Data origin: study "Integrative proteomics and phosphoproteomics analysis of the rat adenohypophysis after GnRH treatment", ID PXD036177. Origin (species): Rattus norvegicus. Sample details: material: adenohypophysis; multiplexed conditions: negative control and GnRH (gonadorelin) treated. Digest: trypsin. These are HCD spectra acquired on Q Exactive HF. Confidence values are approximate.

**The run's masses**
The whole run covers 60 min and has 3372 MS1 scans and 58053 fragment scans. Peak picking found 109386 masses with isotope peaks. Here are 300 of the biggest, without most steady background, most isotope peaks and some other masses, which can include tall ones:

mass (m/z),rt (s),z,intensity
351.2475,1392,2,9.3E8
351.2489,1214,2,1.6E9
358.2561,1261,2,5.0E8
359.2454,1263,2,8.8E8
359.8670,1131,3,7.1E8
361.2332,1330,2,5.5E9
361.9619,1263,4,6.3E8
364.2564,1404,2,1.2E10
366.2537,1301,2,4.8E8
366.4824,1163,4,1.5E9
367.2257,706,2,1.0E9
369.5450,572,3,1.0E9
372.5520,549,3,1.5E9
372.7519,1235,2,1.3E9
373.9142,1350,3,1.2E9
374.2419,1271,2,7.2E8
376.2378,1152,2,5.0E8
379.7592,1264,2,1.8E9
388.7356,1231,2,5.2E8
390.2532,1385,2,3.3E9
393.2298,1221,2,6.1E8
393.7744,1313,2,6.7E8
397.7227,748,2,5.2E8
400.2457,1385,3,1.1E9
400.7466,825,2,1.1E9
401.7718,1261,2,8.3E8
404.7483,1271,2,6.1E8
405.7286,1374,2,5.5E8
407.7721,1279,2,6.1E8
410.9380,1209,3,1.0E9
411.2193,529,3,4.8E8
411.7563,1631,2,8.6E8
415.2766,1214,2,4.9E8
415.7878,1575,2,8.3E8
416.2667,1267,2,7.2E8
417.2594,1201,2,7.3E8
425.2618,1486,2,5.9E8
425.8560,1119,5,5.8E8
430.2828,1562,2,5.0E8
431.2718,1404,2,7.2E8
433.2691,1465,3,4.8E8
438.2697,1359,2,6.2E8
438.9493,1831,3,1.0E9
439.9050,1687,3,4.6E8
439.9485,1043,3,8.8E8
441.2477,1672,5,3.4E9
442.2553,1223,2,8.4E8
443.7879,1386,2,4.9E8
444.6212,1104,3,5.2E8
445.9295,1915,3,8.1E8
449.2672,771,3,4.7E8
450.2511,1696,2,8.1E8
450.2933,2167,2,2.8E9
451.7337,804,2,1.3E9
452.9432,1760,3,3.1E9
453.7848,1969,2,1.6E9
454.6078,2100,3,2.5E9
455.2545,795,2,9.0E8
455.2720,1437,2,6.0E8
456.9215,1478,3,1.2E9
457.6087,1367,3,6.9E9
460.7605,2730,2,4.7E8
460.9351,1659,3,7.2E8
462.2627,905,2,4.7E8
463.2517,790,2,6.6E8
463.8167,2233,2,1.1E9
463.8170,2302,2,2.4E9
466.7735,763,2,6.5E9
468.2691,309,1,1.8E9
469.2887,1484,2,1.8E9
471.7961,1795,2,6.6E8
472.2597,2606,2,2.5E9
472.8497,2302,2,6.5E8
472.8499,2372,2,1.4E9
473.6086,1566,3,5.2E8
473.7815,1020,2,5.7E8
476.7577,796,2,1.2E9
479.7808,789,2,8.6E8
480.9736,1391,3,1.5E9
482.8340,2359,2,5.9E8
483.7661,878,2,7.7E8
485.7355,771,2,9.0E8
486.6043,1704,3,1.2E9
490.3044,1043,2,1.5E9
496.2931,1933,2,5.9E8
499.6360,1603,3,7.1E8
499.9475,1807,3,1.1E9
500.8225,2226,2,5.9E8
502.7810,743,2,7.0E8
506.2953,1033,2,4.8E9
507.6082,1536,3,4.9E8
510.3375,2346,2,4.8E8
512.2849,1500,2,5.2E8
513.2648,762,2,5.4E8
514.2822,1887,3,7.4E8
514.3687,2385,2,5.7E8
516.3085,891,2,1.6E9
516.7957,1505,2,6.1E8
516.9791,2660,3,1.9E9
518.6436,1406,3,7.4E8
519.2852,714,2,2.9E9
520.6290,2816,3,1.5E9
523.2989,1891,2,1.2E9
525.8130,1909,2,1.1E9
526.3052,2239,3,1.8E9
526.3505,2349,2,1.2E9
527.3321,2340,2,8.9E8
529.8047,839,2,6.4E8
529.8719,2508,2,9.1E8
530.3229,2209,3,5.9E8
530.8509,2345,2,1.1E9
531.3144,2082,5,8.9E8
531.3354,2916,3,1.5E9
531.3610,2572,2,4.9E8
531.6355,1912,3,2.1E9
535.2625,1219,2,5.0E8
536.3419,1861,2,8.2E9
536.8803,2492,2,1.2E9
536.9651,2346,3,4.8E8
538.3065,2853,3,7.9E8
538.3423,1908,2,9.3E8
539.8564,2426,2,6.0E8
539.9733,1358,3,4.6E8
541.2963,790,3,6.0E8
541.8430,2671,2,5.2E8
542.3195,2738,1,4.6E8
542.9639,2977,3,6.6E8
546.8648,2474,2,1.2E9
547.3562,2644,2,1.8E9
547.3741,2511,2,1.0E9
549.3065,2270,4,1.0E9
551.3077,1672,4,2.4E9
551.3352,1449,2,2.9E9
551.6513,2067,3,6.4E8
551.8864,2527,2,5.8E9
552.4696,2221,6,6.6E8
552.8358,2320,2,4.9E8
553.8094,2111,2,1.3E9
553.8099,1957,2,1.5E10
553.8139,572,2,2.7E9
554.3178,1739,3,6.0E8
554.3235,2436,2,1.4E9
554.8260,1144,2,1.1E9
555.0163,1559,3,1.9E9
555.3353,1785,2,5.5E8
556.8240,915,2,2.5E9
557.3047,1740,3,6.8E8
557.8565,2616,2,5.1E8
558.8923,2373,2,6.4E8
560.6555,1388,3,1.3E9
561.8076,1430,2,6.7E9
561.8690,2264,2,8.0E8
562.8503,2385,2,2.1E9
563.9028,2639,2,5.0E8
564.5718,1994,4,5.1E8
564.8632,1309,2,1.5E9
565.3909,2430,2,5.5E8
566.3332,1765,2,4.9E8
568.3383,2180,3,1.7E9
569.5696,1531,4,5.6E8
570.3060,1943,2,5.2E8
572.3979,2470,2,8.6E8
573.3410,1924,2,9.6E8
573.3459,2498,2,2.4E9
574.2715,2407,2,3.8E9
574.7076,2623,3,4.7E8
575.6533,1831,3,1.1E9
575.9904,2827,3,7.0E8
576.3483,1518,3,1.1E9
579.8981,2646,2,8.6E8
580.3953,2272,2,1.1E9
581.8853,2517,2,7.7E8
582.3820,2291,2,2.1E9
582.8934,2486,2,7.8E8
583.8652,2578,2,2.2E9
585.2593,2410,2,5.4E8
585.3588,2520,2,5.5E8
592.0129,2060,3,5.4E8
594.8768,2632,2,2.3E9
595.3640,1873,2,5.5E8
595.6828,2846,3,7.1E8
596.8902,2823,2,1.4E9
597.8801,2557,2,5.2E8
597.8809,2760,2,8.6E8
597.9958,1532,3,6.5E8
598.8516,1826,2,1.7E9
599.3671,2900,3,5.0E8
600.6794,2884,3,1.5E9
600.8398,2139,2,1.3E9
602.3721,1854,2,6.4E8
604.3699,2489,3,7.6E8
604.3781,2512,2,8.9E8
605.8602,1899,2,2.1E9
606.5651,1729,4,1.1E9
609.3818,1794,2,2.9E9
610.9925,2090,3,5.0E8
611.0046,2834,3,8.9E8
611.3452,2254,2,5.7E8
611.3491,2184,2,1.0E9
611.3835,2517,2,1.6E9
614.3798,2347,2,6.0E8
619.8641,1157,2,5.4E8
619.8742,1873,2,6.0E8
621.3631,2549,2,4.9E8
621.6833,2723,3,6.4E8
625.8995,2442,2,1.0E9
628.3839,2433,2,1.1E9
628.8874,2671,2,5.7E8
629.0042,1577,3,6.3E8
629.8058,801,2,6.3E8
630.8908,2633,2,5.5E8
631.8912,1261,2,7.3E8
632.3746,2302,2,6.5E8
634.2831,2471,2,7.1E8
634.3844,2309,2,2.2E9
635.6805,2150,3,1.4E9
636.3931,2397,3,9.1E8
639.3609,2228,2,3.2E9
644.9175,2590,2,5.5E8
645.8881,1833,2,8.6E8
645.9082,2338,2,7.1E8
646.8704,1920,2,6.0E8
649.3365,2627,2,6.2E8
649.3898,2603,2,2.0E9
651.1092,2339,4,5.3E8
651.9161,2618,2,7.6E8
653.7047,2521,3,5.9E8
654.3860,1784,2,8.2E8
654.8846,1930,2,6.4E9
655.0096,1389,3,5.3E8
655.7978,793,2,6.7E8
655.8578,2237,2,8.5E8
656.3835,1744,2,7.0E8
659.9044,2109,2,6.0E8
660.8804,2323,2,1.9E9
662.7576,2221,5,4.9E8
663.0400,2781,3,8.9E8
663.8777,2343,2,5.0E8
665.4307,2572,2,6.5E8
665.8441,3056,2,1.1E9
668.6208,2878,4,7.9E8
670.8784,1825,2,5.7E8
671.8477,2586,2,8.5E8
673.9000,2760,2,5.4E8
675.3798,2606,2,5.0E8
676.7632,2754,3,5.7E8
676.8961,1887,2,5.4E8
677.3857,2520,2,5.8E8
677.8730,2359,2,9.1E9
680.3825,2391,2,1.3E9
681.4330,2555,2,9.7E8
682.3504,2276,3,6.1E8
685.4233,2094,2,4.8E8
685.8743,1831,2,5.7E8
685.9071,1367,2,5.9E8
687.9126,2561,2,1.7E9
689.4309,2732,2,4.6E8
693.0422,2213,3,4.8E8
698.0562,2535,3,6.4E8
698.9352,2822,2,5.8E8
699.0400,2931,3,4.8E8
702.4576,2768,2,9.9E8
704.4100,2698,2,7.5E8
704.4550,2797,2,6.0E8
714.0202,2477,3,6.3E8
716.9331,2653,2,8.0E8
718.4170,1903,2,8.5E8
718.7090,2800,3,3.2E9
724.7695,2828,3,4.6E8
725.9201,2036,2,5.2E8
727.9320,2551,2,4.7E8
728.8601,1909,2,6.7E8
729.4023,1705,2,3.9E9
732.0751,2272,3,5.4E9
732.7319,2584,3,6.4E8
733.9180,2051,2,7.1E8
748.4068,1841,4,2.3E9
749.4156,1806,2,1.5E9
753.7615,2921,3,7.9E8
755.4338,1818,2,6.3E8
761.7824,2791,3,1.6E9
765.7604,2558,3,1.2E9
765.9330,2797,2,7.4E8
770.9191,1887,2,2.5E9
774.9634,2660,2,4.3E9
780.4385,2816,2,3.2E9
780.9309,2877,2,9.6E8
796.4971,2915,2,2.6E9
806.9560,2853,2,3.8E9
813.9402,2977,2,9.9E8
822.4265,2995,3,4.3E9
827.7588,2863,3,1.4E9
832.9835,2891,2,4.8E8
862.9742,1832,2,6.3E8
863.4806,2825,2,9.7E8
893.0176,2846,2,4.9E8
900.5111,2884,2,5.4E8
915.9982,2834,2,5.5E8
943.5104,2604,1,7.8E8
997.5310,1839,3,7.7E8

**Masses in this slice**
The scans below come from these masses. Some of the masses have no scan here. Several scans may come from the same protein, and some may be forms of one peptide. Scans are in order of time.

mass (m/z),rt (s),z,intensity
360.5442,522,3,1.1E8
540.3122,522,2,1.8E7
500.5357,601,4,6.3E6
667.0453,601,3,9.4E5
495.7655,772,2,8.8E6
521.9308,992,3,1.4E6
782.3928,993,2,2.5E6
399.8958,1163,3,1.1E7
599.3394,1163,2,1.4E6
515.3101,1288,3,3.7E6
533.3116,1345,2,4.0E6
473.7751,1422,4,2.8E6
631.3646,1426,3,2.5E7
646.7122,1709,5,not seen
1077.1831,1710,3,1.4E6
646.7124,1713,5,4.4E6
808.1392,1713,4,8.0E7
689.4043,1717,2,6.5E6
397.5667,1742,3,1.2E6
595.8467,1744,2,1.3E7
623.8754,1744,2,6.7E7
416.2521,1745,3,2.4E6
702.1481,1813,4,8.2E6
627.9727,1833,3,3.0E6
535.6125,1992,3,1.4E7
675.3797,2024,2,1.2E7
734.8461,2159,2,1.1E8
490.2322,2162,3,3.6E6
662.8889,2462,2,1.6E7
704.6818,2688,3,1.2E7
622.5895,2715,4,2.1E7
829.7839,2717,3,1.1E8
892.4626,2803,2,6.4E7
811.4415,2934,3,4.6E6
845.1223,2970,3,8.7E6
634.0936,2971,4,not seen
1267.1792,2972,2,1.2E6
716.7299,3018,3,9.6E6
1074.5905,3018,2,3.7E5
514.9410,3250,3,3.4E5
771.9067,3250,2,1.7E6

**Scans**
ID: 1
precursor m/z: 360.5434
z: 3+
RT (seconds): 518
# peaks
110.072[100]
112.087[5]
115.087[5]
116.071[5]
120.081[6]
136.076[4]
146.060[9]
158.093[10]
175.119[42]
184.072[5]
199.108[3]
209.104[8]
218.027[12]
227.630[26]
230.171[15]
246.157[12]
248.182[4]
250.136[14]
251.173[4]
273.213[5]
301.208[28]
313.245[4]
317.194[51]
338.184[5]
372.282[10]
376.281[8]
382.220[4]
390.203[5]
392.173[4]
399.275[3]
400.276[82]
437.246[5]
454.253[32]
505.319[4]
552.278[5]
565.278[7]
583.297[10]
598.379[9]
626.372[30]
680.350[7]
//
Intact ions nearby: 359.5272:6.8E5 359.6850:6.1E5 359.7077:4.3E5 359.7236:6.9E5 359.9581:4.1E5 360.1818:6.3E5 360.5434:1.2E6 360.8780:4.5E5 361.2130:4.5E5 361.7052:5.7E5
Interpretation: (tmt)-AVPEHAAR (very high)
Protein: Dynactin 3-like 1 (Dctn3, A0A8I5YB95)
Annotation: imm. H 110.072 | imm. R-NH3 112.087 | y1-NH3 158.093 | y1 175.119 | int(HA) 209.104 | y4^2+ 227.630 | tag ion 230.171 | y2 246.157 | a1 273.213 | b1 301.208 | y3 317.194 | a2 372.282 | b5^2+ 382.220 | b2 400.276 | y4 454.253 | y5 583.297 | a4 598.379 | b4 626.372 | y6 680.350

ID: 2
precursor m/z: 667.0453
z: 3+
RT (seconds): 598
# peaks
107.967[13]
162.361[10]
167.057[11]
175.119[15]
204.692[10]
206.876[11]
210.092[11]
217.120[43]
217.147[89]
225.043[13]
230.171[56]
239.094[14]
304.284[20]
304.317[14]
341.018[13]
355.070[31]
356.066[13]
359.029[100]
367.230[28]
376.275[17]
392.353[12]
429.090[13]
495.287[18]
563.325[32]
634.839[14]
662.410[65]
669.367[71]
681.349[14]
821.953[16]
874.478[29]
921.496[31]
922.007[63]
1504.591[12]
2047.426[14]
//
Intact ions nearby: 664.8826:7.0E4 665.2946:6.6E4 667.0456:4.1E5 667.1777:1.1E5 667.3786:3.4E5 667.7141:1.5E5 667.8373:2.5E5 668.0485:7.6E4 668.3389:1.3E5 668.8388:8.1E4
Interpretation: (tmt)-HQGESK(tmt)PDSQAK(tmt) (very high)
Protein: Transcription elongation factor A like 3 (Tceal6, M0RBL8)
Annotation: tag ion 230.171 | b1 367.230 | y1 376.275 | b2 495.287 | b6^2+ 563.325 | y4 662.410 | b8^2+ 669.367 | b4 681.349 | y6 874.478

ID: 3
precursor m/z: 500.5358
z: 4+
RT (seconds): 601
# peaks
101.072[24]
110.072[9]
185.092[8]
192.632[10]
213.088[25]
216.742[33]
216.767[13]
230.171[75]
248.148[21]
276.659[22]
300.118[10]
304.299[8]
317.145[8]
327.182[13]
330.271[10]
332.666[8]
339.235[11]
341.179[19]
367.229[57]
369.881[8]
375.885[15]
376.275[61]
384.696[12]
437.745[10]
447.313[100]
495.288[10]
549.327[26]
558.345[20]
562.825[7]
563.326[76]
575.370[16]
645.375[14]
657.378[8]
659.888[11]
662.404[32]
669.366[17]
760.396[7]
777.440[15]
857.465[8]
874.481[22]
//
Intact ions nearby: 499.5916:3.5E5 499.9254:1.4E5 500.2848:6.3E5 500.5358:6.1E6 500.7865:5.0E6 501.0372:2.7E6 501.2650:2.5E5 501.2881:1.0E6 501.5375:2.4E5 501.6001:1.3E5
The same neutral mass as scan 2, in a different charge state and at about the same time. The peaks in common include scan 2's b1, b2, b6^2+, b8^2+, y1, y4 and y6.
Interpretation: (tmt)-HQGESK(tmt)PDSQAK(tmt) (very high)
Protein: Transcription elongation factor A like 3 (Tceal6, M0RBL8)
Annotation: imm. Q 101.072 | imm. H 110.072 | int(PD-CO) 185.092 | int(PD) 213.088 | tag ion 230.171 | b2^2+ 248.148 | b3^2+ 276.659 | int(PDS) 300.118 | b4-NH3^2+ 332.666 | a1 339.235 | b4^2+ 341.179 | b1 367.229 | b6^3+ 375.885 | y1 376.275 | b5^2+ 384.696 | y6^2+ 437.745 | y2 447.313 | b2 495.288 | y3-NH3 558.345 | b6^2+ 563.326 | y3 575.370 | y4-NH3 645.375 | int(SK(tmt)PD) 657.378 | y8^2+ 659.888 | y4 662.404 | b8^2+ 669.366 | y5-NH3 760.396 | y6-NH3 857.465 | y6 874.481

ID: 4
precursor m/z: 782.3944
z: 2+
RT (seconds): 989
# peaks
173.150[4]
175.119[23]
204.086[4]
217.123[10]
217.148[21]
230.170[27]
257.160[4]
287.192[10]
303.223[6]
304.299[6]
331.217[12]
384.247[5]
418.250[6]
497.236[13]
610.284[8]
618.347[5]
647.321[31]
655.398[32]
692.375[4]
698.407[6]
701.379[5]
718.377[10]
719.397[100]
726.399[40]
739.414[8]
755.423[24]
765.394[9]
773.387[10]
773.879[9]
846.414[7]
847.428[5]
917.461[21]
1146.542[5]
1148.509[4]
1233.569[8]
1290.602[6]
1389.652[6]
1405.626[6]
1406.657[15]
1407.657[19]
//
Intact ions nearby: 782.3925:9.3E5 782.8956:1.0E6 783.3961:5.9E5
Interpretation: (tmt)-TSGGDAQGMNAAVR (very high)
Protein: ATP-dependent 6-phosphofructokinase, platelet type (Pfkp, P47860) (or a close relative)
Annotation: y1 175.119 | tag ion 230.170 | y2-NH3 257.160 | a1 303.223 | b1 331.217 | b2 418.250 | b5 647.321 | y7 718.377 | parent-H2O^2+ 773.387 | parent-NH3^2+ 773.879 | b7 846.414 | y9 917.461 | y12 1146.542 | b10 1148.509 | y13 1233.569 | b12 1290.602 | b13 1389.652

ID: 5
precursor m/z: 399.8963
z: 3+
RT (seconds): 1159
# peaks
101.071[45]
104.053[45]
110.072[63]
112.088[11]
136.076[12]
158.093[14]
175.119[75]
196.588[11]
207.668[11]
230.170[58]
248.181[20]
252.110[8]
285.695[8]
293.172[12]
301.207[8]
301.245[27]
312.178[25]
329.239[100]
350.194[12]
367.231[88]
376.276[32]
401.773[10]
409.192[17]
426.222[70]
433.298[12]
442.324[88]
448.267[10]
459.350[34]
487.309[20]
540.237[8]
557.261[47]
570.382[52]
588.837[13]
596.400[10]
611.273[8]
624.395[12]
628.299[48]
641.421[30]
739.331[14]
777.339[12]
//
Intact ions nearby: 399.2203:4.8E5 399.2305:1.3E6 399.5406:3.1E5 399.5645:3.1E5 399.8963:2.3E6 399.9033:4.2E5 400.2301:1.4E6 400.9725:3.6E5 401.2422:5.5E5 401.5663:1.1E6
Interpretation: (tmt)-VIQAMNHR (very high)
Protein: DnaJ heat shock protein family (Hsp40) member C13 (Dnajc13, A0A8I6AFJ7)
Annotation: imm. Q 101.071 | imm. M 104.053 | imm. H 110.072 | imm. R-NH3 112.088 | y1-NH3 158.093 | y1 175.119 | tag ion 230.170 | int(NH) 252.110 | a1 301.245 | y2 312.178 | b1 329.239 | y3-NH3 409.192 | y3 426.222 | b2 442.324 | y4-NH3 540.237 | y4 557.261 | b3 570.382 | y5-NH3 611.273 | b4-NH3 624.395 | y5 628.299 | b4 641.421 | y6-NH3 739.331

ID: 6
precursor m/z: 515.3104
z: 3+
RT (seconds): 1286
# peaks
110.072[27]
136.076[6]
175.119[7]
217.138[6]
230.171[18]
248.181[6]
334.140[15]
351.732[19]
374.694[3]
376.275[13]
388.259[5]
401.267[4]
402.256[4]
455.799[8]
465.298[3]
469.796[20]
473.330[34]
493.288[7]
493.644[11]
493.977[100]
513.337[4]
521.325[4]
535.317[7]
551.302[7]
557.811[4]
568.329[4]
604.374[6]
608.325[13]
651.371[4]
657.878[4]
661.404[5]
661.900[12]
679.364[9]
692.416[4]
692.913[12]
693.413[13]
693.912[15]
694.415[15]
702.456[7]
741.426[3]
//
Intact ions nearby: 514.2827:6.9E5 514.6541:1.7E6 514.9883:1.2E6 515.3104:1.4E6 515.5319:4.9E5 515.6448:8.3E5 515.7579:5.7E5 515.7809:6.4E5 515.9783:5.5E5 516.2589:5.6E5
Interpretation: (tmt)-K(tmt)SEM(ox)AFK(tmt) (high)
Protein: Melanoma-associated antigen D1 (Maged1, Q9ES73)
Annotation: tag ion 230.171 | y1 376.275 | b3^2+ 402.256 | parent-CH4SO^3+ 493.977 | y4 741.426

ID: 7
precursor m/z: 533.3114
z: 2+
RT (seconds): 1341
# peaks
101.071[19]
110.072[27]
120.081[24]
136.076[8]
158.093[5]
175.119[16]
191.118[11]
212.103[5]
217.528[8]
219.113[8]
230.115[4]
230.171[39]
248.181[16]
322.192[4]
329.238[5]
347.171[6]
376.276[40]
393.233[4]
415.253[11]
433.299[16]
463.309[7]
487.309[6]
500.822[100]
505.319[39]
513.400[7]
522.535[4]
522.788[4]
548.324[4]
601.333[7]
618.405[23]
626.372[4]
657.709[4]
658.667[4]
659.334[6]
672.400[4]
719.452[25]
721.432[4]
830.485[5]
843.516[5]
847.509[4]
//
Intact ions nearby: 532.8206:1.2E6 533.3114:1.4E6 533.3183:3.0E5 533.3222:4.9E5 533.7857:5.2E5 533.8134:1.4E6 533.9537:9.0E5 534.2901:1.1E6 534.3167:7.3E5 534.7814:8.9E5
Interpretation: no confident match

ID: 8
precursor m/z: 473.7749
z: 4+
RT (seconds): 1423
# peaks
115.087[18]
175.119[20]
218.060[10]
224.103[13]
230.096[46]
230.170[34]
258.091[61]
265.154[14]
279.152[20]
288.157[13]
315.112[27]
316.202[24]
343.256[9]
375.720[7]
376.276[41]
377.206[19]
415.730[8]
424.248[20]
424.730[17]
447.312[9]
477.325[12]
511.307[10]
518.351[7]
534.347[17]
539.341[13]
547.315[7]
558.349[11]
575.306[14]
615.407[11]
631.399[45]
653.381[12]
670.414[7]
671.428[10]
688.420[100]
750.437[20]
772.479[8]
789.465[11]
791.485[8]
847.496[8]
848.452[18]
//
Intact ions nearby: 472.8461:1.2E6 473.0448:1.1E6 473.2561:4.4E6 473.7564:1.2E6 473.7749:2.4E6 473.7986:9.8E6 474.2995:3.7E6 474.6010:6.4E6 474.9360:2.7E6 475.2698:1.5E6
Interpretation: (tmt)-LM(ox)GEDEK(tmt)PAAK(tmt) (high)
Protein: Prefoldin subunit 2 (Pfdn2, B0BN18)
Annotation: tag ion 230.170 | b1 343.256 | y1 376.276 | y2 447.312 | y3 518.351 | b3 547.315 | y4 615.407
Apparently also in the isolation window: (tmt)-AHQPYGAQAC(cam)VPC(cam)GPGTK(tmt)/5 at m/z 472.24, with y2 477.325 | y3 534.347 | y4 631.399 | y5 688.420 | y6 848.452

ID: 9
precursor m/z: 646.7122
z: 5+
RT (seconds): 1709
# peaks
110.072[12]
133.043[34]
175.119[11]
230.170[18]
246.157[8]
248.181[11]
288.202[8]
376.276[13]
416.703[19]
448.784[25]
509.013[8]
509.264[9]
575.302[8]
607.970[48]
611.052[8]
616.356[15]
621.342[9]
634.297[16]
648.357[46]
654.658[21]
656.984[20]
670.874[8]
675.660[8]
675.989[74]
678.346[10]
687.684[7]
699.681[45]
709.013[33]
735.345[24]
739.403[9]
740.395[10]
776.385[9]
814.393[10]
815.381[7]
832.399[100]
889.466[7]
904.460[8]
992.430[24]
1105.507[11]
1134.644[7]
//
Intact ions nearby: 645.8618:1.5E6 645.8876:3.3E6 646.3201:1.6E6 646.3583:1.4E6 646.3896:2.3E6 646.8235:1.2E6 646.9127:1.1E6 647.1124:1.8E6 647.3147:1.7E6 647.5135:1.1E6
Interpretation: (tmt)-K(tmt)PPDAGGC(cam)VHGDGDM(ox)GVLC(cam)PTGC(cam)ELR (very high)
Protein: Fibrinogen beta chain (Fgb, P14480)
Annotation: imm. H 110.072 | imm. C(cam) 133.043 | y1 175.119 | tag ion 230.170 | y2 288.202 | y7^2+ 416.703 | b4^2+ 448.784 | b14^3+ 607.970 | b8^2+ 621.342 | y5 634.297 | b15^3+ 656.984 | b9^2+ 670.874 | b16^3+ 675.989 | b17^3+ 709.013 | y6 735.345 | b10^2+ 739.403 | y7-H2O 814.393 | y7 832.399 | y8 992.430 | y9 1105.507

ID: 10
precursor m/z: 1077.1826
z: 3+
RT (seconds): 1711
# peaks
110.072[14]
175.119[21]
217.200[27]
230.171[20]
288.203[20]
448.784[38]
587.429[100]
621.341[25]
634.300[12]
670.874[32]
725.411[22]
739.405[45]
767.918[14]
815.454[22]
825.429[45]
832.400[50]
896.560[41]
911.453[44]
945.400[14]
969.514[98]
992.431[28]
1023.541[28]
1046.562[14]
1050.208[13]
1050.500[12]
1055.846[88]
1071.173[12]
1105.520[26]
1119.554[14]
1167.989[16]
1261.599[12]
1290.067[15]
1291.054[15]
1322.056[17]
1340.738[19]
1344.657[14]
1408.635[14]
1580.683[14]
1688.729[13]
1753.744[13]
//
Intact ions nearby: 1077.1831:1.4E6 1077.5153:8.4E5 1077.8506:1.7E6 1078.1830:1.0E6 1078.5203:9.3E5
Same neutral mass as scan 9, at another charge and at about the same time. Shared peaks include scan 9's b9^2+, b10^2+, y1, y2, y5, y7, y8 and y9.
Interpretation: (tmt)-K(tmt)PPDAGGC(cam)VHGDGDM(ox)GVLC(cam)PTGC(cam)ELR (very high)
Protein: Fibrinogen beta chain (Fgb, P14480)
Annotation: imm. H 110.072 | y1 175.119 | tag ion 230.171 | y2 288.203 | b4^2+ 448.784 | b1 587.429 | b8^2+ 621.341 | y5 634.300 | b9^2+ 670.874 | b10^2+ 739.405 | b11^2+ 767.918 | b12^2+ 825.429 | y7 832.400 | b4 896.560 | b14^2+ 911.453 | y17^2+ 945.400 | y8 992.431 | parent-CH4SO^3+ 1055.846 | parent-H2O^3+ 1071.173 | y9 1105.520 | b18^2+ 1119.554 | y11 1261.599 | y25^2+ 1322.056 | b9 1340.738 | y12 1408.635 | y14 1580.683 | y16-CH4SO 1688.729

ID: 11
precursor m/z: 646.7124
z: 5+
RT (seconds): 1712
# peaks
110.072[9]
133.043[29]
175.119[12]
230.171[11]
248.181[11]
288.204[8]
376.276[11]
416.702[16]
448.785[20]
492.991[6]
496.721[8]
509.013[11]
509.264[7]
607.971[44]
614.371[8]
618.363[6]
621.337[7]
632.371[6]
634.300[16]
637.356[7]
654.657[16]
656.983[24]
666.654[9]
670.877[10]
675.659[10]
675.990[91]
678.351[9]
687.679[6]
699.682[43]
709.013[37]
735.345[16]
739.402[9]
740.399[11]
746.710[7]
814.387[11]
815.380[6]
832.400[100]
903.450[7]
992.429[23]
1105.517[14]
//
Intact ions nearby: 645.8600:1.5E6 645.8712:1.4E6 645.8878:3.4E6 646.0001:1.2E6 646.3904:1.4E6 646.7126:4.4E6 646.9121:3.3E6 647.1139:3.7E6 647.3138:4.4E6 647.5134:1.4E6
Same neutral mass as scan 10, at another charge and at about the same time. Recurring here: that scan's b9^2+, b10^2+, y1, y2, y5, y7, y8 and y9.
Interpretation: (tmt)-K(tmt)PPDAGGC(cam)VHGDGDM(ox)GVLC(cam)PTGC(cam)ELR (very high)
Protein: Fibrinogen beta chain (Fgb, P14480)
Annotation: imm. H 110.072 | imm. C(cam) 133.043 | y1 175.119 | tag ion 230.171 | y2 288.204 | y7^2+ 416.702 | b4^2+ 448.785 | y8^2+ 496.721 | b14^3+ 607.971 | b8^2+ 621.337 | y5 634.300 | b15^3+ 656.983 | b9^2+ 670.877 | b16^3+ 675.990 | b17^3+ 709.013 | y6 735.345 | b10^2+ 739.402 | b18^3+ 746.710 | y7-H2O 814.387 | y7-NH3 815.380 | y7 832.400 | y8 992.429 | y9 1105.517

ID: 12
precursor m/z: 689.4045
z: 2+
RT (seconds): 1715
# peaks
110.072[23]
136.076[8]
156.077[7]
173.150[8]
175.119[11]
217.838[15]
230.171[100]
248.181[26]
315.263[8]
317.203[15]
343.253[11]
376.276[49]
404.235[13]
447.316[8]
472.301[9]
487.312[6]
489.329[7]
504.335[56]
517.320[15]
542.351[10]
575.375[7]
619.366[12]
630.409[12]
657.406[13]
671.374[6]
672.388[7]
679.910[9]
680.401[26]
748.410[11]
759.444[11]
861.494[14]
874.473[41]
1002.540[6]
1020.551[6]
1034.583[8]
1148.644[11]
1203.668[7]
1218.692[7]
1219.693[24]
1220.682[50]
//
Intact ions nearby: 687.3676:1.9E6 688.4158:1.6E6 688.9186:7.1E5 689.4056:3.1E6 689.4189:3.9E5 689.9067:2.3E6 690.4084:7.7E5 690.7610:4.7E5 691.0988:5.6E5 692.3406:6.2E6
Interpretation: (tmt)-SSILEDQK(tmt) (very high)
Protein: Fibrinogen beta chain (Fgb, P14480)
Annotation: tag ion 230.171 | b1 317.203 | y1 376.276 | b2 404.235 | y2-NH3 487.312 | a3 489.329 | y2 504.335 | b3 517.320 | y3 619.366 | b4 630.409 | parent-H2O^2+ 680.401 | y4 748.410 | b5 759.444 | y5 861.494 | b6 874.473 | b7 1002.540

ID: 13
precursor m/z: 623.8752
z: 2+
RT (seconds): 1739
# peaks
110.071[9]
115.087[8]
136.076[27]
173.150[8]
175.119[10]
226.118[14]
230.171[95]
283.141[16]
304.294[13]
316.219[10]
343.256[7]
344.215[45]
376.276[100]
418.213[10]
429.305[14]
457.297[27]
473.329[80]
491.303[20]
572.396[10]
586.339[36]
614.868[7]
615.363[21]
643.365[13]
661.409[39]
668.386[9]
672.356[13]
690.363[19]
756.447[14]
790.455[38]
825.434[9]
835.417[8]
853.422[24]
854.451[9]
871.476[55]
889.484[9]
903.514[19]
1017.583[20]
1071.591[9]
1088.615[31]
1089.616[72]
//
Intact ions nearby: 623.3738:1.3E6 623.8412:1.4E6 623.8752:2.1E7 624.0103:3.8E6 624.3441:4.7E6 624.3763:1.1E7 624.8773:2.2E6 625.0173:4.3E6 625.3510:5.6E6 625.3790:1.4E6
Interpretation: (tmt)-NIEGIDK(tmt) (very high)
Protein: Protein phosphatase 1 regulatory subunit 7 (Ppp1r7, Q5HZV9)
Annotation: tag ion 230.171 | a1 316.219 | b1 344.215 | y1 376.276 | a2 429.305 | b2 457.297 | y2 491.303 | b3 586.339 | parent-H2O^2+ 614.868 | parent-NH3^2+ 615.363 | b4 643.365 | y4 661.409 | b5 756.447 | y5 790.455 | b6-NH3 854.451 | b6 871.476

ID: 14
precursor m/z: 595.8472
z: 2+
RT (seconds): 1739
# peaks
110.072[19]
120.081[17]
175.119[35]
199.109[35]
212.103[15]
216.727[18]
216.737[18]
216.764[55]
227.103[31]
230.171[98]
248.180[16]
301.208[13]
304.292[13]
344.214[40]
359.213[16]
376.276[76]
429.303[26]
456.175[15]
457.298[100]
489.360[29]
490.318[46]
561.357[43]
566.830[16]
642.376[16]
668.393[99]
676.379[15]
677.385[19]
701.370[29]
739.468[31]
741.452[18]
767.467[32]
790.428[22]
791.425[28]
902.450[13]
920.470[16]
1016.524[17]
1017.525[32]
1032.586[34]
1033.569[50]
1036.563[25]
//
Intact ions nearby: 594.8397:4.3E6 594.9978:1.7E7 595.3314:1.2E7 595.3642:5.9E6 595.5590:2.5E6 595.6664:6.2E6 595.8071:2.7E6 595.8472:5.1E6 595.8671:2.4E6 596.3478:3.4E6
Interpretation: (tmt)-AAAAAGVFAGR (high)
Protein: Solute carrier family 15 member 4 (Slc15a4, O09014)
Annotation: imm. F 120.081 | y1 175.119 | tag ion 230.171 | b1 301.208 | b6 642.376 | y7 677.385 | b7 741.452
Apparently also in the isolation window: (tmt)-NIPNVPENDANK(tmt)/3 at m/z 595.00, with y1 376.276 | b2 457.298 | y2 490.318 | y3 561.357 | b4 668.393 | b5 767.467 | y5 790.428 | y7 1016.524

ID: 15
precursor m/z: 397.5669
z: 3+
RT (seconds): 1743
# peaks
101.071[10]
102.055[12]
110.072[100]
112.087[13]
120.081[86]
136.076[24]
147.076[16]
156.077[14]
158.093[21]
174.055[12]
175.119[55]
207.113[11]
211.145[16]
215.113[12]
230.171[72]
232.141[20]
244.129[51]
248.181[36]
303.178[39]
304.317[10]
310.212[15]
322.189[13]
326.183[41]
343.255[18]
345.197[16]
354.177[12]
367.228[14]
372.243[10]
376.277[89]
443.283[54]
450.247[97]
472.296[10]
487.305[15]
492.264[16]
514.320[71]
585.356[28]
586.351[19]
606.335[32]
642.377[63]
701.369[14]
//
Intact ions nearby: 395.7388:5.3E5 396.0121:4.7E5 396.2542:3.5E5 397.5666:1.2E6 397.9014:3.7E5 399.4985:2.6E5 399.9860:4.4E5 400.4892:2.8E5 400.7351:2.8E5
Interpretation: (tmt)-AAAAAGVFAGR (very high)
Protein: Solute carrier family 15 member 4 (Slc15a4, O09014)
Annotation: imm. R-NH3 112.087 | imm. F 120.081 | y1-NH3 158.093 | y1 175.119 | y2-NH3 215.113 | tag ion 230.171 | y2 232.141 | y3 303.178 | b2 372.243 | b3 443.283 | y4 450.247 | b4 514.320 | b5 585.356 | y6 606.335 | b6 642.377

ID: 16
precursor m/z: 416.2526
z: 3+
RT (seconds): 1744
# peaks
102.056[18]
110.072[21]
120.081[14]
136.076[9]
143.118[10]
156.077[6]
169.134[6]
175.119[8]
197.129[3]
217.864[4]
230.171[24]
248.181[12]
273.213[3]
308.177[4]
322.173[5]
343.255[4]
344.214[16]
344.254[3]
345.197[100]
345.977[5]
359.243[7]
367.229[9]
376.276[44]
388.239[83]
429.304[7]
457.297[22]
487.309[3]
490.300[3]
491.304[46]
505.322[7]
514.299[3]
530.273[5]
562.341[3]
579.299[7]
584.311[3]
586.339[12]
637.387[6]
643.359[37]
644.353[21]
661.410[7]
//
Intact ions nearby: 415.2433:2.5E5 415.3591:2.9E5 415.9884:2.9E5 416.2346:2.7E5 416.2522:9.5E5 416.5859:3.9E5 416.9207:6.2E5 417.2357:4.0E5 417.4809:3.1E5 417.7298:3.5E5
Same neutral mass as scan 13, at another charge and at about the same time. The peaks in common include scan 13's b1, b2, b3, b4, y1, y2 and y4.
Interpretation: (tmt)-NIEGIDK(tmt) (very high)
Protein: Protein phosphatase 1 regulatory subunit 7 (Ppp1r7, Q5HZV9)
Annotation: imm. E 102.056 | tag ion 230.171 | b1 344.214 | y1 376.276 | a2 429.304 | b2 457.297 | y2 491.304 | b3 586.339 | b4 643.359 | y4 661.410

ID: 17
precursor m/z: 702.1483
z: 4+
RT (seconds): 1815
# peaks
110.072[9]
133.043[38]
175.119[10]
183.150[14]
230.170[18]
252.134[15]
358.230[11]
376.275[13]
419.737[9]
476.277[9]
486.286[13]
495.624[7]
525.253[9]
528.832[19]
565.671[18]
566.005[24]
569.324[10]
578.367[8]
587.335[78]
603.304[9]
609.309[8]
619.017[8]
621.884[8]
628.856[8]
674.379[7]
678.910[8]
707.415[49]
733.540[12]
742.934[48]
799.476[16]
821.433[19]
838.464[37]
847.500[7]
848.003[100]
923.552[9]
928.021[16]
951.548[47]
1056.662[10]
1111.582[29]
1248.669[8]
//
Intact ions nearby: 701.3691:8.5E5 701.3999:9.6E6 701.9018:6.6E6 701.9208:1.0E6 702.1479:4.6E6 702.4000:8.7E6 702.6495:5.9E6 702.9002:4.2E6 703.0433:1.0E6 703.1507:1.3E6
Interpretation: (tmt)-QQTPPGLC(cam)PLAGNSVHADK(tmt)K(tmt) (very high)
Protein: Oligoribonuclease, mitochondrial (Rexo2, Q5U1X1)
Annotation: imm. H 110.072 | imm. C(cam) 133.043 | tag ion 230.170 | int(PPG) 252.134 | b1 358.230 | y1 376.275 | b2 486.286 | y10^3+ 495.624 | int(PPGLC(cam)) 525.253 | y5^2+ 528.832 | y12^3+ 565.671 | y12^3+ isotope 566.005 | b3-H2O 569.324 | y6^2+ 578.367 | b3 587.335 | y13^3+ 619.017 | y7^2+ 621.884 | y8^2+ 678.910 | y9^2+ 707.415 | y2 733.540 | y10^2+ 742.934 | y11^2+ 799.476 | b6-NH3 821.433 | b6 838.464 | y12^2+ 848.003 | a7 923.552 | y13^2+ 928.021 | b7 951.548 | y5 1056.662 | b8 1111.582

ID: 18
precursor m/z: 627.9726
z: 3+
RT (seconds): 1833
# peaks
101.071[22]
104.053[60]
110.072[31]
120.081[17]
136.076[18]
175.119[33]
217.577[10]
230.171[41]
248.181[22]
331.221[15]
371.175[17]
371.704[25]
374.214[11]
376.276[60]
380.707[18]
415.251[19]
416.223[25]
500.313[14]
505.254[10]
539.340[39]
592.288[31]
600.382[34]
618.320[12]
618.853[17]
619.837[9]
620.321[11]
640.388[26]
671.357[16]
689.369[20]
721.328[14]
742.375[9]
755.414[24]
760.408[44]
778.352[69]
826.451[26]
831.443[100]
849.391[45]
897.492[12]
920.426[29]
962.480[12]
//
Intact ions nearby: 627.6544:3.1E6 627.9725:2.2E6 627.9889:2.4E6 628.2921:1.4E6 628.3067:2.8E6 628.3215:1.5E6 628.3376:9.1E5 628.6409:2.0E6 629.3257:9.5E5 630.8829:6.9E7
Interpretation: (tmt)-VSEGSAAMAAGESMAQR (very high)
Protein: Oligoribonuclease, mitochondrial (Rexo2, Q5U1X1)
Annotation: imm. Q 101.071 | imm. M 104.053 | y1 175.119 | tag ion 230.171 | y3 374.214 | y4 505.254 | y5 592.288 | b5-H2O 671.357 | b5 689.369 | y6 721.328 | b6 760.408 | y7 778.352 | b7 831.443 | y8 849.391 | y9 920.426 | b8 962.480

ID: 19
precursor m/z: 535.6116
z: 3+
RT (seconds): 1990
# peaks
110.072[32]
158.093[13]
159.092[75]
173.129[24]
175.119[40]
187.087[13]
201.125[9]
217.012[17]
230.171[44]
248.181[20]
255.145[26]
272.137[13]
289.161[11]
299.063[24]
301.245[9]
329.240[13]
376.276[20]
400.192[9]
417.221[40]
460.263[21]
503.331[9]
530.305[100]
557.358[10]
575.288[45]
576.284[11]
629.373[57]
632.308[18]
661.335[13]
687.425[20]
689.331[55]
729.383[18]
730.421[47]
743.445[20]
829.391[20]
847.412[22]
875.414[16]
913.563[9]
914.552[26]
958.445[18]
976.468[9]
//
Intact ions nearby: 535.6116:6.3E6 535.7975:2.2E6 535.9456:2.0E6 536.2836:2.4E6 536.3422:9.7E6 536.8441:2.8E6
Interpretation: (tmt)-TEN(deam)GGWTVIQNR (very high)
Protein: Fibrinogen beta chain (Fgb, P14480)
Annotation: y1-NH3 158.093 | imm. W 159.092 | int(TV-CO) 173.129 | y1 175.119 | int(TV) 201.125 | tag ion 230.171 | y2-NH3 272.137 | y2 289.161 | y3-NH3 400.192 | y3 417.221 | b2 460.263 | y4 530.305 | b3 575.288 | y5 629.373 | b4 632.308 | a5 661.335 | b5 689.331 | y6 730.421 | a6 847.412 | b6 875.414 | b7-H2O 958.445 | b7 976.468

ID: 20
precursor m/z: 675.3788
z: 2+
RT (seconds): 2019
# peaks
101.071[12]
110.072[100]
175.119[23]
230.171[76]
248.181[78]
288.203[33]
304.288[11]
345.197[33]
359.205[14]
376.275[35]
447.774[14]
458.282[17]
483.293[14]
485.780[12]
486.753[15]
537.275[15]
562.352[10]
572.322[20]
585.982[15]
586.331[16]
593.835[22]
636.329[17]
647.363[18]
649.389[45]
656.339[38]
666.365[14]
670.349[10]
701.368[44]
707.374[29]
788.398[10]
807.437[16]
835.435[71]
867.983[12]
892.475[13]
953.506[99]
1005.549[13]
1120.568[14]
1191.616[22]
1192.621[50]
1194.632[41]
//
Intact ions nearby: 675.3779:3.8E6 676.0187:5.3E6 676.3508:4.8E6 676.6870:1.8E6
Interpretation: (tmt)-DIQDSWK(tmt) (very high)
Protein: Alpha-N-acetylgalactosaminidase (Naga, Q66H12)
Annotation: imm. Q 101.071 | tag ion 230.171 | b1 345.197 | y1 376.275 | b2 458.282 | y2 562.352 | b3 586.331 | y3 649.389 | parent-H2O^2+ 666.365 | b4 701.368 | b5 788.398 | y5 892.475 | y6 1005.549

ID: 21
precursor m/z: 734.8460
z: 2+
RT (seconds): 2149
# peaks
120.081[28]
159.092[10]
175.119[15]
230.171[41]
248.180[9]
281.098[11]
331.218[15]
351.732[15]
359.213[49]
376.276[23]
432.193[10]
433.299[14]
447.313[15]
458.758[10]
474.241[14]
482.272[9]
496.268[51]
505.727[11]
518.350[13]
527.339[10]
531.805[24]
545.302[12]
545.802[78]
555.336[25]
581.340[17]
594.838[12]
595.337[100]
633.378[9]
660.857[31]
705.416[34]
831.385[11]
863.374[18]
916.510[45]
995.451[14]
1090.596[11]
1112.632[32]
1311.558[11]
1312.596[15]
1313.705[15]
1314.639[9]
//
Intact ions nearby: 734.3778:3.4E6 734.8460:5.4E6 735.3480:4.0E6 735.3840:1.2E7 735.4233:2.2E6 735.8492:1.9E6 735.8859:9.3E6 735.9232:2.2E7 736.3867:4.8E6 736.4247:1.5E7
Interpretation: (tmt)-EDGGGWWYNR (high)
Protein: Fibrinogen beta chain (Fgb, P14480)
Annotation: imm. W 159.092 | y1 175.119 | tag ion 230.171 | a1 331.218 | b1 359.213 | b2 474.241 | b6 831.385 | y8 995.451

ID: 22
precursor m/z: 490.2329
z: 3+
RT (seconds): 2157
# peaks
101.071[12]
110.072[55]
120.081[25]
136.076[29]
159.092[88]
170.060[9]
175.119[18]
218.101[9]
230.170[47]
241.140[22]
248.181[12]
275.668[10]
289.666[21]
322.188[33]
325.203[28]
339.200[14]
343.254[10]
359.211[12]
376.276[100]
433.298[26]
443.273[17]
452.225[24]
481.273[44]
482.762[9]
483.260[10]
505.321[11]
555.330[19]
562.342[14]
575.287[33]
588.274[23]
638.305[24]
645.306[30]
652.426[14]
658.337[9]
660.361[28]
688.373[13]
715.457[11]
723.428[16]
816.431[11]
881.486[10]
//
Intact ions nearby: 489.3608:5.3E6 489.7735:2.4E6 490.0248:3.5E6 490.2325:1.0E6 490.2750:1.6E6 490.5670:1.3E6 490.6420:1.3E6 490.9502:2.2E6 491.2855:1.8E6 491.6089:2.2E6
Interpretation: (tmt)-EDGGGWWYNR (very high)
Protein: Fibrinogen beta chain (Fgb, P14480)
Annotation: imm. Y 136.076 | imm. W 159.092 | y1 175.119 | y3-NH3^2+ 218.101 | tag ion 230.170 | b1 359.211 | y3 452.225 | b4 588.274 | y4 638.305 | b5 645.306

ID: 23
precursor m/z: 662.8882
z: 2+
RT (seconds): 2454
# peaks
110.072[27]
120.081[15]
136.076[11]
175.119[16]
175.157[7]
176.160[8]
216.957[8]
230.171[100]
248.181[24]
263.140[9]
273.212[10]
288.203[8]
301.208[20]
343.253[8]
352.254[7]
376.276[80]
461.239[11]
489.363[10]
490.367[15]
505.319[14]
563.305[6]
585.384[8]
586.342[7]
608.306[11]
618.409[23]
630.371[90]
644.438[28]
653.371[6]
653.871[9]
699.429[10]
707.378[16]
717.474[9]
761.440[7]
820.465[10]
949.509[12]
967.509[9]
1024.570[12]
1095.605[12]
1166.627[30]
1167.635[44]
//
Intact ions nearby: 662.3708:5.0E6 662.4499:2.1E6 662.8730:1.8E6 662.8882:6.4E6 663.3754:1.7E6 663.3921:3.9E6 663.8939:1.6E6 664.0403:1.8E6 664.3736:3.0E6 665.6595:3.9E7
Interpretation: (tmt)-AC(cam)FVLEK(tmt) (very high)
Protein: Melanoma-associated antigen D1 (Maged1, Q9ES73)
Annotation: imm. F 120.081 | tag ion 230.171 | a1 273.212 | b1 301.208 | y1 376.276 | b2 461.239 | y2 505.319 | b3 608.306 | y3 618.409 | b4 707.378 | y4 717.474 | b5 820.465 | b6 949.509 | y6 1024.570

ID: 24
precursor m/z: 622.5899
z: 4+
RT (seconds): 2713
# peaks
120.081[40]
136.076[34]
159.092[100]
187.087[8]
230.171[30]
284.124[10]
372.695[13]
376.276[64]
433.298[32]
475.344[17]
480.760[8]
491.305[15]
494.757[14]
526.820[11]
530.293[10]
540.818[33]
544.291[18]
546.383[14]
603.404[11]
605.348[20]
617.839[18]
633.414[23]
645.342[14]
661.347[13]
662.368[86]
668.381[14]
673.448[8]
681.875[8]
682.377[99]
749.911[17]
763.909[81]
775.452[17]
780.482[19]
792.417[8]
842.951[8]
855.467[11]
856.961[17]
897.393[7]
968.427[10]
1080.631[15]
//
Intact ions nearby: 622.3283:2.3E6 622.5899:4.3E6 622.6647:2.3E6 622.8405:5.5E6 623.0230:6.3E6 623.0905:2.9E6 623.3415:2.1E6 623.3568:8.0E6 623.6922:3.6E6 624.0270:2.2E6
Interpretation: (tmt)-K(tmt)YC(cam)GLPGEYWLGNDK(tmt) (very high)
Protein: Fibrinogen beta chain (Fgb, P14480)
Annotation: imm. Y 136.076 | imm. W 159.092 | tag ion 230.171 | int(PGE) 284.124 | y1 376.276 | y2 491.305 | b5^2+ 540.818 | y3 605.348 | y4-NH3 645.342 | y4 662.368 | b8^2+ 682.377 | b9^2+ 763.909 | y5 775.452 | b5 1080.631

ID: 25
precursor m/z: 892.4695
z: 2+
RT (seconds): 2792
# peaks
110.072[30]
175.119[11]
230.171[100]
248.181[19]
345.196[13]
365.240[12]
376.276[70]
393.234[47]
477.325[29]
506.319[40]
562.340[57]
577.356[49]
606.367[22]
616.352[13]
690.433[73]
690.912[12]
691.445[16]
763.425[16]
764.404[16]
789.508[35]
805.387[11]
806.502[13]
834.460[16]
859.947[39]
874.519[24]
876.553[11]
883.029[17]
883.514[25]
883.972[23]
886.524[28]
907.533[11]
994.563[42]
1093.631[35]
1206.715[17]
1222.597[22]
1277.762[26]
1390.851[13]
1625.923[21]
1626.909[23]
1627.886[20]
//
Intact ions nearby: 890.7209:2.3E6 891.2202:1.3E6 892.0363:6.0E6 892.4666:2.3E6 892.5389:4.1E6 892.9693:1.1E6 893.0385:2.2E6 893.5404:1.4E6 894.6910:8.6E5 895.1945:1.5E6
Interpretation: (tmt)-DGTLFAWSN(deam)GEK(tmt) (very high)
Protein: Eukaryotic translation initiation factor 2A (Eif2a, A0A8I6GH40)
Annotation: tag ion 230.171 | b1 345.196 | y1 376.276 | y3 562.340 | b4 616.352 | b5 763.425 | y5 764.404 | b6 834.460 | b9 1222.597

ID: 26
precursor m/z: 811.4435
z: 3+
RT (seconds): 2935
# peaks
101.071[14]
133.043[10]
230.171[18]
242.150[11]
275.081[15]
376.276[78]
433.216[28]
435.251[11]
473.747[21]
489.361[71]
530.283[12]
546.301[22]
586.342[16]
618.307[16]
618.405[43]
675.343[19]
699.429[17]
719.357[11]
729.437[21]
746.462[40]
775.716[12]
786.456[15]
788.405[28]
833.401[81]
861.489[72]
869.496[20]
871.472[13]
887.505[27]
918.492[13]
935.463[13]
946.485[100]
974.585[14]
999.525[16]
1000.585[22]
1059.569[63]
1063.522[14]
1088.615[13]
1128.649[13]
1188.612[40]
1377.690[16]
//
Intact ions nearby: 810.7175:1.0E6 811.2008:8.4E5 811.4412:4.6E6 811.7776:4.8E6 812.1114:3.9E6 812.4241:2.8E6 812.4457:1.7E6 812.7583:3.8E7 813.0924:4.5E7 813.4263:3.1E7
Interpretation: (tmt)-IENISTLQQLQM(ox)LELGSNR (very high)
Protein: Protein phosphatase 1 regulatory subunit 7 (Ppp1r7, Q5HZV9)
Annotation: imm. Q 101.071 | tag ion 230.171 | y4 433.216 | y5 546.301 | b3 586.342 | y6 675.343 | b4 699.429 | b5 786.456 | b6-H2O 869.496 | b6 887.505 | y8 935.463 | y9-CH4SO 999.525 | b7 1000.585 | y9 1063.522 | b8 1128.649

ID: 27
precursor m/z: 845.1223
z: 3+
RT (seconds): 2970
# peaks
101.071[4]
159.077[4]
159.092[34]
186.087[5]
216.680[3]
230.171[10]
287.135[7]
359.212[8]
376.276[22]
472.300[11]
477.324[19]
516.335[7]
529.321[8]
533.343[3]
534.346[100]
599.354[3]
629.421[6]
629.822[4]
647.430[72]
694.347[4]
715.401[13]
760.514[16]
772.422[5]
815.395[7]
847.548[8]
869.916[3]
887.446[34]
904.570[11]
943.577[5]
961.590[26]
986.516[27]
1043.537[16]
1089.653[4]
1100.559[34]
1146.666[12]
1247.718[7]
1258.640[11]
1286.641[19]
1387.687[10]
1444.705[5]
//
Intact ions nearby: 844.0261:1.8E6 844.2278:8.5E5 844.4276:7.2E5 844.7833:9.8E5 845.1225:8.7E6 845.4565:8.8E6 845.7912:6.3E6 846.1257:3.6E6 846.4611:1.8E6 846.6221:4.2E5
Interpretation: (tmt)-EIGWGDVGGWTGQGGSILGTK(tmt) (very high)
Protein: ATP-dependent 6-phosphofructokinase, platelet type (Pfkp, P47860)
Annotation: imm. Q 101.071 | int(TG) 159.077 | imm. W 159.092 | int(GQ) 186.087 | tag ion 230.171 | int(TGQ) 287.135 | b1 359.212 | y1 376.276 | b2 472.300 | y2 477.324 | y3-H2O 516.335 | b3 529.321 | y3 534.346 | y4-H2O 629.421 | y4 647.430 | b4 715.401 | y5 760.514 | b5 772.422 | y6 847.548 | b6 887.446 | y7 904.570 | y8-H2O 943.577 | y8 961.590 | b7 986.516 | b8 1043.537 | y9 1089.653 | b9 1100.559 | y10 1146.666 | y11 1247.718 | a10 1258.640 | b10 1286.641 | b11 1387.687 | b12 1444.705

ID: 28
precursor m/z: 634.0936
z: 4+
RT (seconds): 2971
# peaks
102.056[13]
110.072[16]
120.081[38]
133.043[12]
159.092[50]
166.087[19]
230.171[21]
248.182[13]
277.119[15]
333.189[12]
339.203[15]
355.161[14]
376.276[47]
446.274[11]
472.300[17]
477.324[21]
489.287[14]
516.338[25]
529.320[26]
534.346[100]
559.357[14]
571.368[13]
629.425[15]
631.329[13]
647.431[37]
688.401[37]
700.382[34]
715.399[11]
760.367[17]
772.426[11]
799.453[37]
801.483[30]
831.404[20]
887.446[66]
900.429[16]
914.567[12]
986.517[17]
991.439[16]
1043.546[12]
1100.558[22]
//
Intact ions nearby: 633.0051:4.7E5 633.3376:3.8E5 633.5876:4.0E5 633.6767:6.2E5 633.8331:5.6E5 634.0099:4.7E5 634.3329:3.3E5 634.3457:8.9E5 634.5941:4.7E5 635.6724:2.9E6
Same neutral mass as scan 27, at another charge and at about the same time. Recurring here: scan 27's b6, b7, b8, b9, y1, y2, y3 and y4.
Interpretation: (tmt)-EIGWGDVGGWTGQGGSILGTK(tmt) (very high)
Protein: ATP-dependent 6-phosphofructokinase, platelet type (Pfkp, P47860)
Annotation: imm. E 102.056 | imm. W 159.092 | tag ion 230.171 | y1 376.276 | b2 472.300 | y2 477.324 | y3-H2O 516.338 | b3 529.320 | y3 534.346 | y4-H2O 629.425 | y4 647.431 | b4 715.399 | b5 772.426 | b6 887.446 | b7 986.517 | b8 1043.546 | b9 1100.558

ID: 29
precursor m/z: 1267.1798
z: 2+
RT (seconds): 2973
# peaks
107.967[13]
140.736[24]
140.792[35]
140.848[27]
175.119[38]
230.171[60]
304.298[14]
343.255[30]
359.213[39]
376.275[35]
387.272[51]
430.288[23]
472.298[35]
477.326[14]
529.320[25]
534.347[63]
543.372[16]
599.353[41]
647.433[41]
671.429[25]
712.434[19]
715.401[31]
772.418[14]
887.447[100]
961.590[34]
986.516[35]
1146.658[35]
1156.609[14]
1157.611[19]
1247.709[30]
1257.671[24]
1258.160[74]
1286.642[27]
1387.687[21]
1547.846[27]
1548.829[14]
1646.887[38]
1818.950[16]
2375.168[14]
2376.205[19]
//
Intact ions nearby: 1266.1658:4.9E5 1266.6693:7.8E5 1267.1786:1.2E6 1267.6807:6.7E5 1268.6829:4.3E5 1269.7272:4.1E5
Same neutral mass as scan 27, at another charge and at about the same time. The peaks in common include scan 27's b11, y1, y2, y3, y4, y8, y10 and y11.
Interpretation: (tmt)-EIGWGDVGGWTGQGGSILGTK(tmt) (very high)
Protein: ATP-dependent 6-phosphofructokinase, platelet type (Pfkp, P47860)
Annotation: tag ion 230.171 | b1 359.213 | y1 376.275 | b2 472.298 | y2 477.326 | b3 529.320 | y3 534.347 | y4 647.433 | b4 715.401 | b5 772.418 | b6 887.447 | y8 961.590 | b7 986.516 | y10 1146.658 | y11 1247.709 | parent-H2O^2+ 1258.160 | b10 1286.642 | b11 1387.687 | y14 1547.846 | y15 1646.887 | y17 1818.950
Apparently also in the isolation window: (tmt)-LSLQNC(cam)SLTEAGC(cam)GVLPDVLR/2 at m/z 1266.16, with y1 175.119 | y3 387.272 | b2 430.288 | b3 543.372 | y5 599.353 | b4 671.429 | y6 712.434 | y11 1156.609

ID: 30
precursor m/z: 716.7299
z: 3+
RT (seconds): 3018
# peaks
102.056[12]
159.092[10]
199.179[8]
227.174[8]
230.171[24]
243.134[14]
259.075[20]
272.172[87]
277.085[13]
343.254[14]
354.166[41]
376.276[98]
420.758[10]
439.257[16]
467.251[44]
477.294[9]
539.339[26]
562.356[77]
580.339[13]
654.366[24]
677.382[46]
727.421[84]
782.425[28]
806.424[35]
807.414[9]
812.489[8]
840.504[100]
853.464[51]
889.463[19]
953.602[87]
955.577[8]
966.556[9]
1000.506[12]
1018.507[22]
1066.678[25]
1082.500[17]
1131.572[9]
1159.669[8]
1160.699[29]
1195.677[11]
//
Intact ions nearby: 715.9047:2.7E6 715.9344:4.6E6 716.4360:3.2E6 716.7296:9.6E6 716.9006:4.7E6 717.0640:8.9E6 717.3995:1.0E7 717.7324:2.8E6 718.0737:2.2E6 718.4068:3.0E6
Interpretation: (tmt)-IGPTELLIEM(ox)EDWK(tmt) (very high)
Protein: Fibrinogen beta chain (Fgb, P14480)
Annotation: imm. E 102.056 | imm. W 159.092 | int(LL-CO) 199.179 | int(LL) 227.174 | tag ion 230.171 | int(EL) 243.134 | int(EM(ox)-H2O) 259.075 | int(EM(ox)) 277.085 | b1 343.254 | y1 376.276 | y2 562.356 | y3 677.382 | b5 727.421 | y4 806.424 | b6 840.504 | y5-CH4SO 889.463 | y6-CH4SO 1018.507 | b8 1066.678 | y6 1082.500

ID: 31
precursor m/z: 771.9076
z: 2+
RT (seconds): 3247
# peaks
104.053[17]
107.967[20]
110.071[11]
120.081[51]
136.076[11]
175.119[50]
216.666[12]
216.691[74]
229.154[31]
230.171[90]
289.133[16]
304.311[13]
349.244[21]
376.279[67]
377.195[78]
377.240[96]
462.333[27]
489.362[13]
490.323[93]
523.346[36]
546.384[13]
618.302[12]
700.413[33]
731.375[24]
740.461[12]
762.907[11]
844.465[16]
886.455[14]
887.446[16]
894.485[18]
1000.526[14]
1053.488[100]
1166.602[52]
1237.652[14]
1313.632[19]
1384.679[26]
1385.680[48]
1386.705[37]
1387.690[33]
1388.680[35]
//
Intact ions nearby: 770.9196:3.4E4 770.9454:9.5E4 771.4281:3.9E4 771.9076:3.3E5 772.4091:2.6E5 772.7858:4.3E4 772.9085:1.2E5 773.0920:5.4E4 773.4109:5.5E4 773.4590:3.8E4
Interpretation: (tmt)-FLPSVFMDAMR (very high)
Protein: DnaJ heat shock protein family (Hsp40) member C13 (Dnajc13, A0A8I6AFJ7)
Annotation: imm. M 104.053 | imm. F 120.081 | y1 175.119 | tag ion 230.171 | y2-NH3 289.133 | a1 349.244 | y3 377.195 | b1 377.240 | a2 462.333 | b2 490.323 | parent-H2O^2+ 762.907 | y9 1053.488 | b9 1237.652

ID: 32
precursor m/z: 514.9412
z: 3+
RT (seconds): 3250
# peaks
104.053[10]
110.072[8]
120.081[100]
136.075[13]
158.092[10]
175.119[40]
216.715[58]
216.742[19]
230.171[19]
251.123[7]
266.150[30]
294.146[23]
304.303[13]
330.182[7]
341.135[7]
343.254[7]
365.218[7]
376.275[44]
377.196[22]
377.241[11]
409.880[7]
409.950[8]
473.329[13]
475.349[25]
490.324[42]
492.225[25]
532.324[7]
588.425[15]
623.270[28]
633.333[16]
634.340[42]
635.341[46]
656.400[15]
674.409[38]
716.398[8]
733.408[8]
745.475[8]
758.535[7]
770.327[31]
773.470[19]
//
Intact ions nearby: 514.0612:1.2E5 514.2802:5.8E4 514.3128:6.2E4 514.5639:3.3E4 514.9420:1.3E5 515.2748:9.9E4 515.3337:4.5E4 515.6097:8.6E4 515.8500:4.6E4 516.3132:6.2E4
Same neutral mass as scan 31, at another charge and at about the same time. Recurring here: that scan's b1, b2, y1 and y3.
Interpretation: (tmt)-FLPSVFMDAMR (very high)
Protein: DnaJ heat shock protein family (Hsp40) member C13 (Dnajc13, A0A8I6AFJ7)
Annotation: imm. M 104.053 | imm. F 120.081 | y1-NH3 158.092 | y1 175.119 | tag ion 230.171 | y3 377.196 | b1 377.241 | b2 490.324 | y4 492.225 | y5 623.270 | b4-H2O 656.400 | b4 674.409 | y6 770.327 | b5 773.470

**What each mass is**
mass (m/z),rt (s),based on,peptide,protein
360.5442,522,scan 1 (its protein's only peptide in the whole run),(tmt)-AVPEHAAR,Dctn3 (rests on one peptide)
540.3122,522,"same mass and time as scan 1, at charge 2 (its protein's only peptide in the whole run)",(tmt)-AVPEHAAR,Dctn3 (rests on one peptide)
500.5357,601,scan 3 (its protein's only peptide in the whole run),(tmt)-HQGESK(tmt)PDSQAK(tmt),Tceal6 (rests on one peptide)
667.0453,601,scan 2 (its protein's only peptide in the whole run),(tmt)-HQGESK(tmt)PDSQAK(tmt),Tceal6 (rests on one peptide)
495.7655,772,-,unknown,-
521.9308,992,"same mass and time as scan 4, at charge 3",(tmt)-TSGGDAQGMNAAVR,Pfkp (or a close relative)
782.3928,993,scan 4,(tmt)-TSGGDAQGMNAAVR,Pfkp (or a close relative)
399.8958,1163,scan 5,(tmt)-VIQAMNHR,Dnajc13
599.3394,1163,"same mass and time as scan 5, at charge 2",(tmt)-VIQAMNHR,Dnajc13
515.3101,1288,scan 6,(tmt)-K(tmt)SEM(ox)AFK(tmt),Maged1
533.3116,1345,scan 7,unknown,-
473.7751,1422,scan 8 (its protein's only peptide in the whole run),(tmt)-LM(ox)GEDEK(tmt)PAAK(tmt),Pfdn2 (rests on one peptide)
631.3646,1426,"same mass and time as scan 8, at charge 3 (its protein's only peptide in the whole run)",(tmt)-LM(ox)GEDEK(tmt)PAAK(tmt),Pfdn2 (rests on one peptide)
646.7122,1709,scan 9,(tmt)-K(tmt)PPDAGGC(cam)VHGDGDM(ox)GVLC(cam)PTGC(cam)ELR,Fgb
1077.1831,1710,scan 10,(tmt)-K(tmt)PPDAGGC(cam)VHGDGDM(ox)GVLC(cam)PTGC(cam)ELR,Fgb
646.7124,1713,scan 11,(tmt)-K(tmt)PPDAGGC(cam)VHGDGDM(ox)GVLC(cam)PTGC(cam)ELR,Fgb
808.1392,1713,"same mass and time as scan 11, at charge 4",(tmt)-K(tmt)PPDAGGC(cam)VHGDGDM(ox)GVLC(cam)PTGC(cam)ELR,Fgb
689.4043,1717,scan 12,(tmt)-SSILEDQK(tmt),Fgb
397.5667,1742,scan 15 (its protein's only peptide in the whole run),(tmt)-AAAAAGVFAGR,Slc15a4 (rests on one peptide)
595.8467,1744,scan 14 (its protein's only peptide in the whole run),(tmt)-AAAAAGVFAGR,Slc15a4 (rests on one peptide)
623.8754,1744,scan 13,(tmt)-NIEGIDK(tmt),Ppp1r7
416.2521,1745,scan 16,(tmt)-NIEGIDK(tmt),Ppp1r7
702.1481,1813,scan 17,(tmt)-QQTPPGLC(cam)PLAGNSVHADK(tmt)K(tmt),Rexo2
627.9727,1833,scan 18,(tmt)-VSEGSAAMAAGESMAQR,Rexo2
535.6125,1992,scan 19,(tmt)-TEN(deam)GGWTVIQNR,Fgb
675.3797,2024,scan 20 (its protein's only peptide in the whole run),(tmt)-DIQDSWK(tmt),Naga (rests on one peptide)
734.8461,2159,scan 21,(tmt)-EDGGGWWYNR,Fgb
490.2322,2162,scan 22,(tmt)-EDGGGWWYNR,Fgb
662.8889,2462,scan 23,(tmt)-AC(cam)FVLEK(tmt),Maged1
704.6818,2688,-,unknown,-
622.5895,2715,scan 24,(tmt)-K(tmt)YC(cam)GLPGEYWLGNDK(tmt),Fgb
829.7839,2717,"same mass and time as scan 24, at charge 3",(tmt)-K(tmt)YC(cam)GLPGEYWLGNDK(tmt),Fgb
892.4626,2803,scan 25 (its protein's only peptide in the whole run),(tmt)-DGTLFAWSN(deam)GEK(tmt),Eif2a (rests on one peptide)
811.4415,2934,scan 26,(tmt)-IENISTLQQLQM(ox)LELGSNR,Ppp1r7
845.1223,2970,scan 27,(tmt)-EIGWGDVGGWTGQGGSILGTK(tmt),Pfkp
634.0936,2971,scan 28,(tmt)-EIGWGDVGGWTGQGGSILGTK(tmt),Pfkp
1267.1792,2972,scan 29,(tmt)-EIGWGDVGGWTGQGGSILGTK(tmt),Pfkp
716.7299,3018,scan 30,(tmt)-IGPTELLIEM(ox)EDWK(tmt),Fgb
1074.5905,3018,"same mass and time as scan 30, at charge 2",(tmt)-IGPTELLIEM(ox)EDWK(tmt),Fgb
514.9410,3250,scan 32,(tmt)-FLPSVFMDAMR,Dnajc13
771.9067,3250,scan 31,(tmt)-FLPSVFMDAMR,Dnajc13

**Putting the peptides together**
- Scans 4, 27, 28 and 29: 2 peptides of ATP-dependent 6-phosphofructokinase, platelet type (Pfkp, P47860). These scans cover residues 31-44 and 460-480 of its 788 residues. 1 of the peptides could also come from a close relative.
- Scans 5, 31 and 32: 2 peptides of DnaJ heat shock protein family (Hsp40) member C13 (Dnajc13, A0A8I6AFJ7). These scans cover residues 1907-1917 and 2062-2069 of its 2251 residues.
- Scans 6 and 23: 2 peptides of Melanoma-associated antigen D1 (Maged1, Q9ES73). These scans cover residues 143-149 and 513-519 of its 775 residues.
- Scans 9, 10, 11, 12, 19, 21, 22, 24 and 30: 6 peptides of Fibrinogen beta chain (Fgb, P14480). These scans cover residues 76-101, 161-168, 262-273, 302-316, 323-336 and 415-424 of its 479 residues.
- Scans 13, 16 and 26: 2 peptides of Protein phosphatase 1 regulatory subunit 7 (Ppp1r7, Q5HZV9). These scans cover residues 156-162 and 179-197 of its 360 residues.
- Scans 17 and 18: 2 peptides of Oligoribonuclease, mitochondrial (Rexo2, Q5U1X1). These scans cover residues 26-42 and 130-149 of its 237 residues.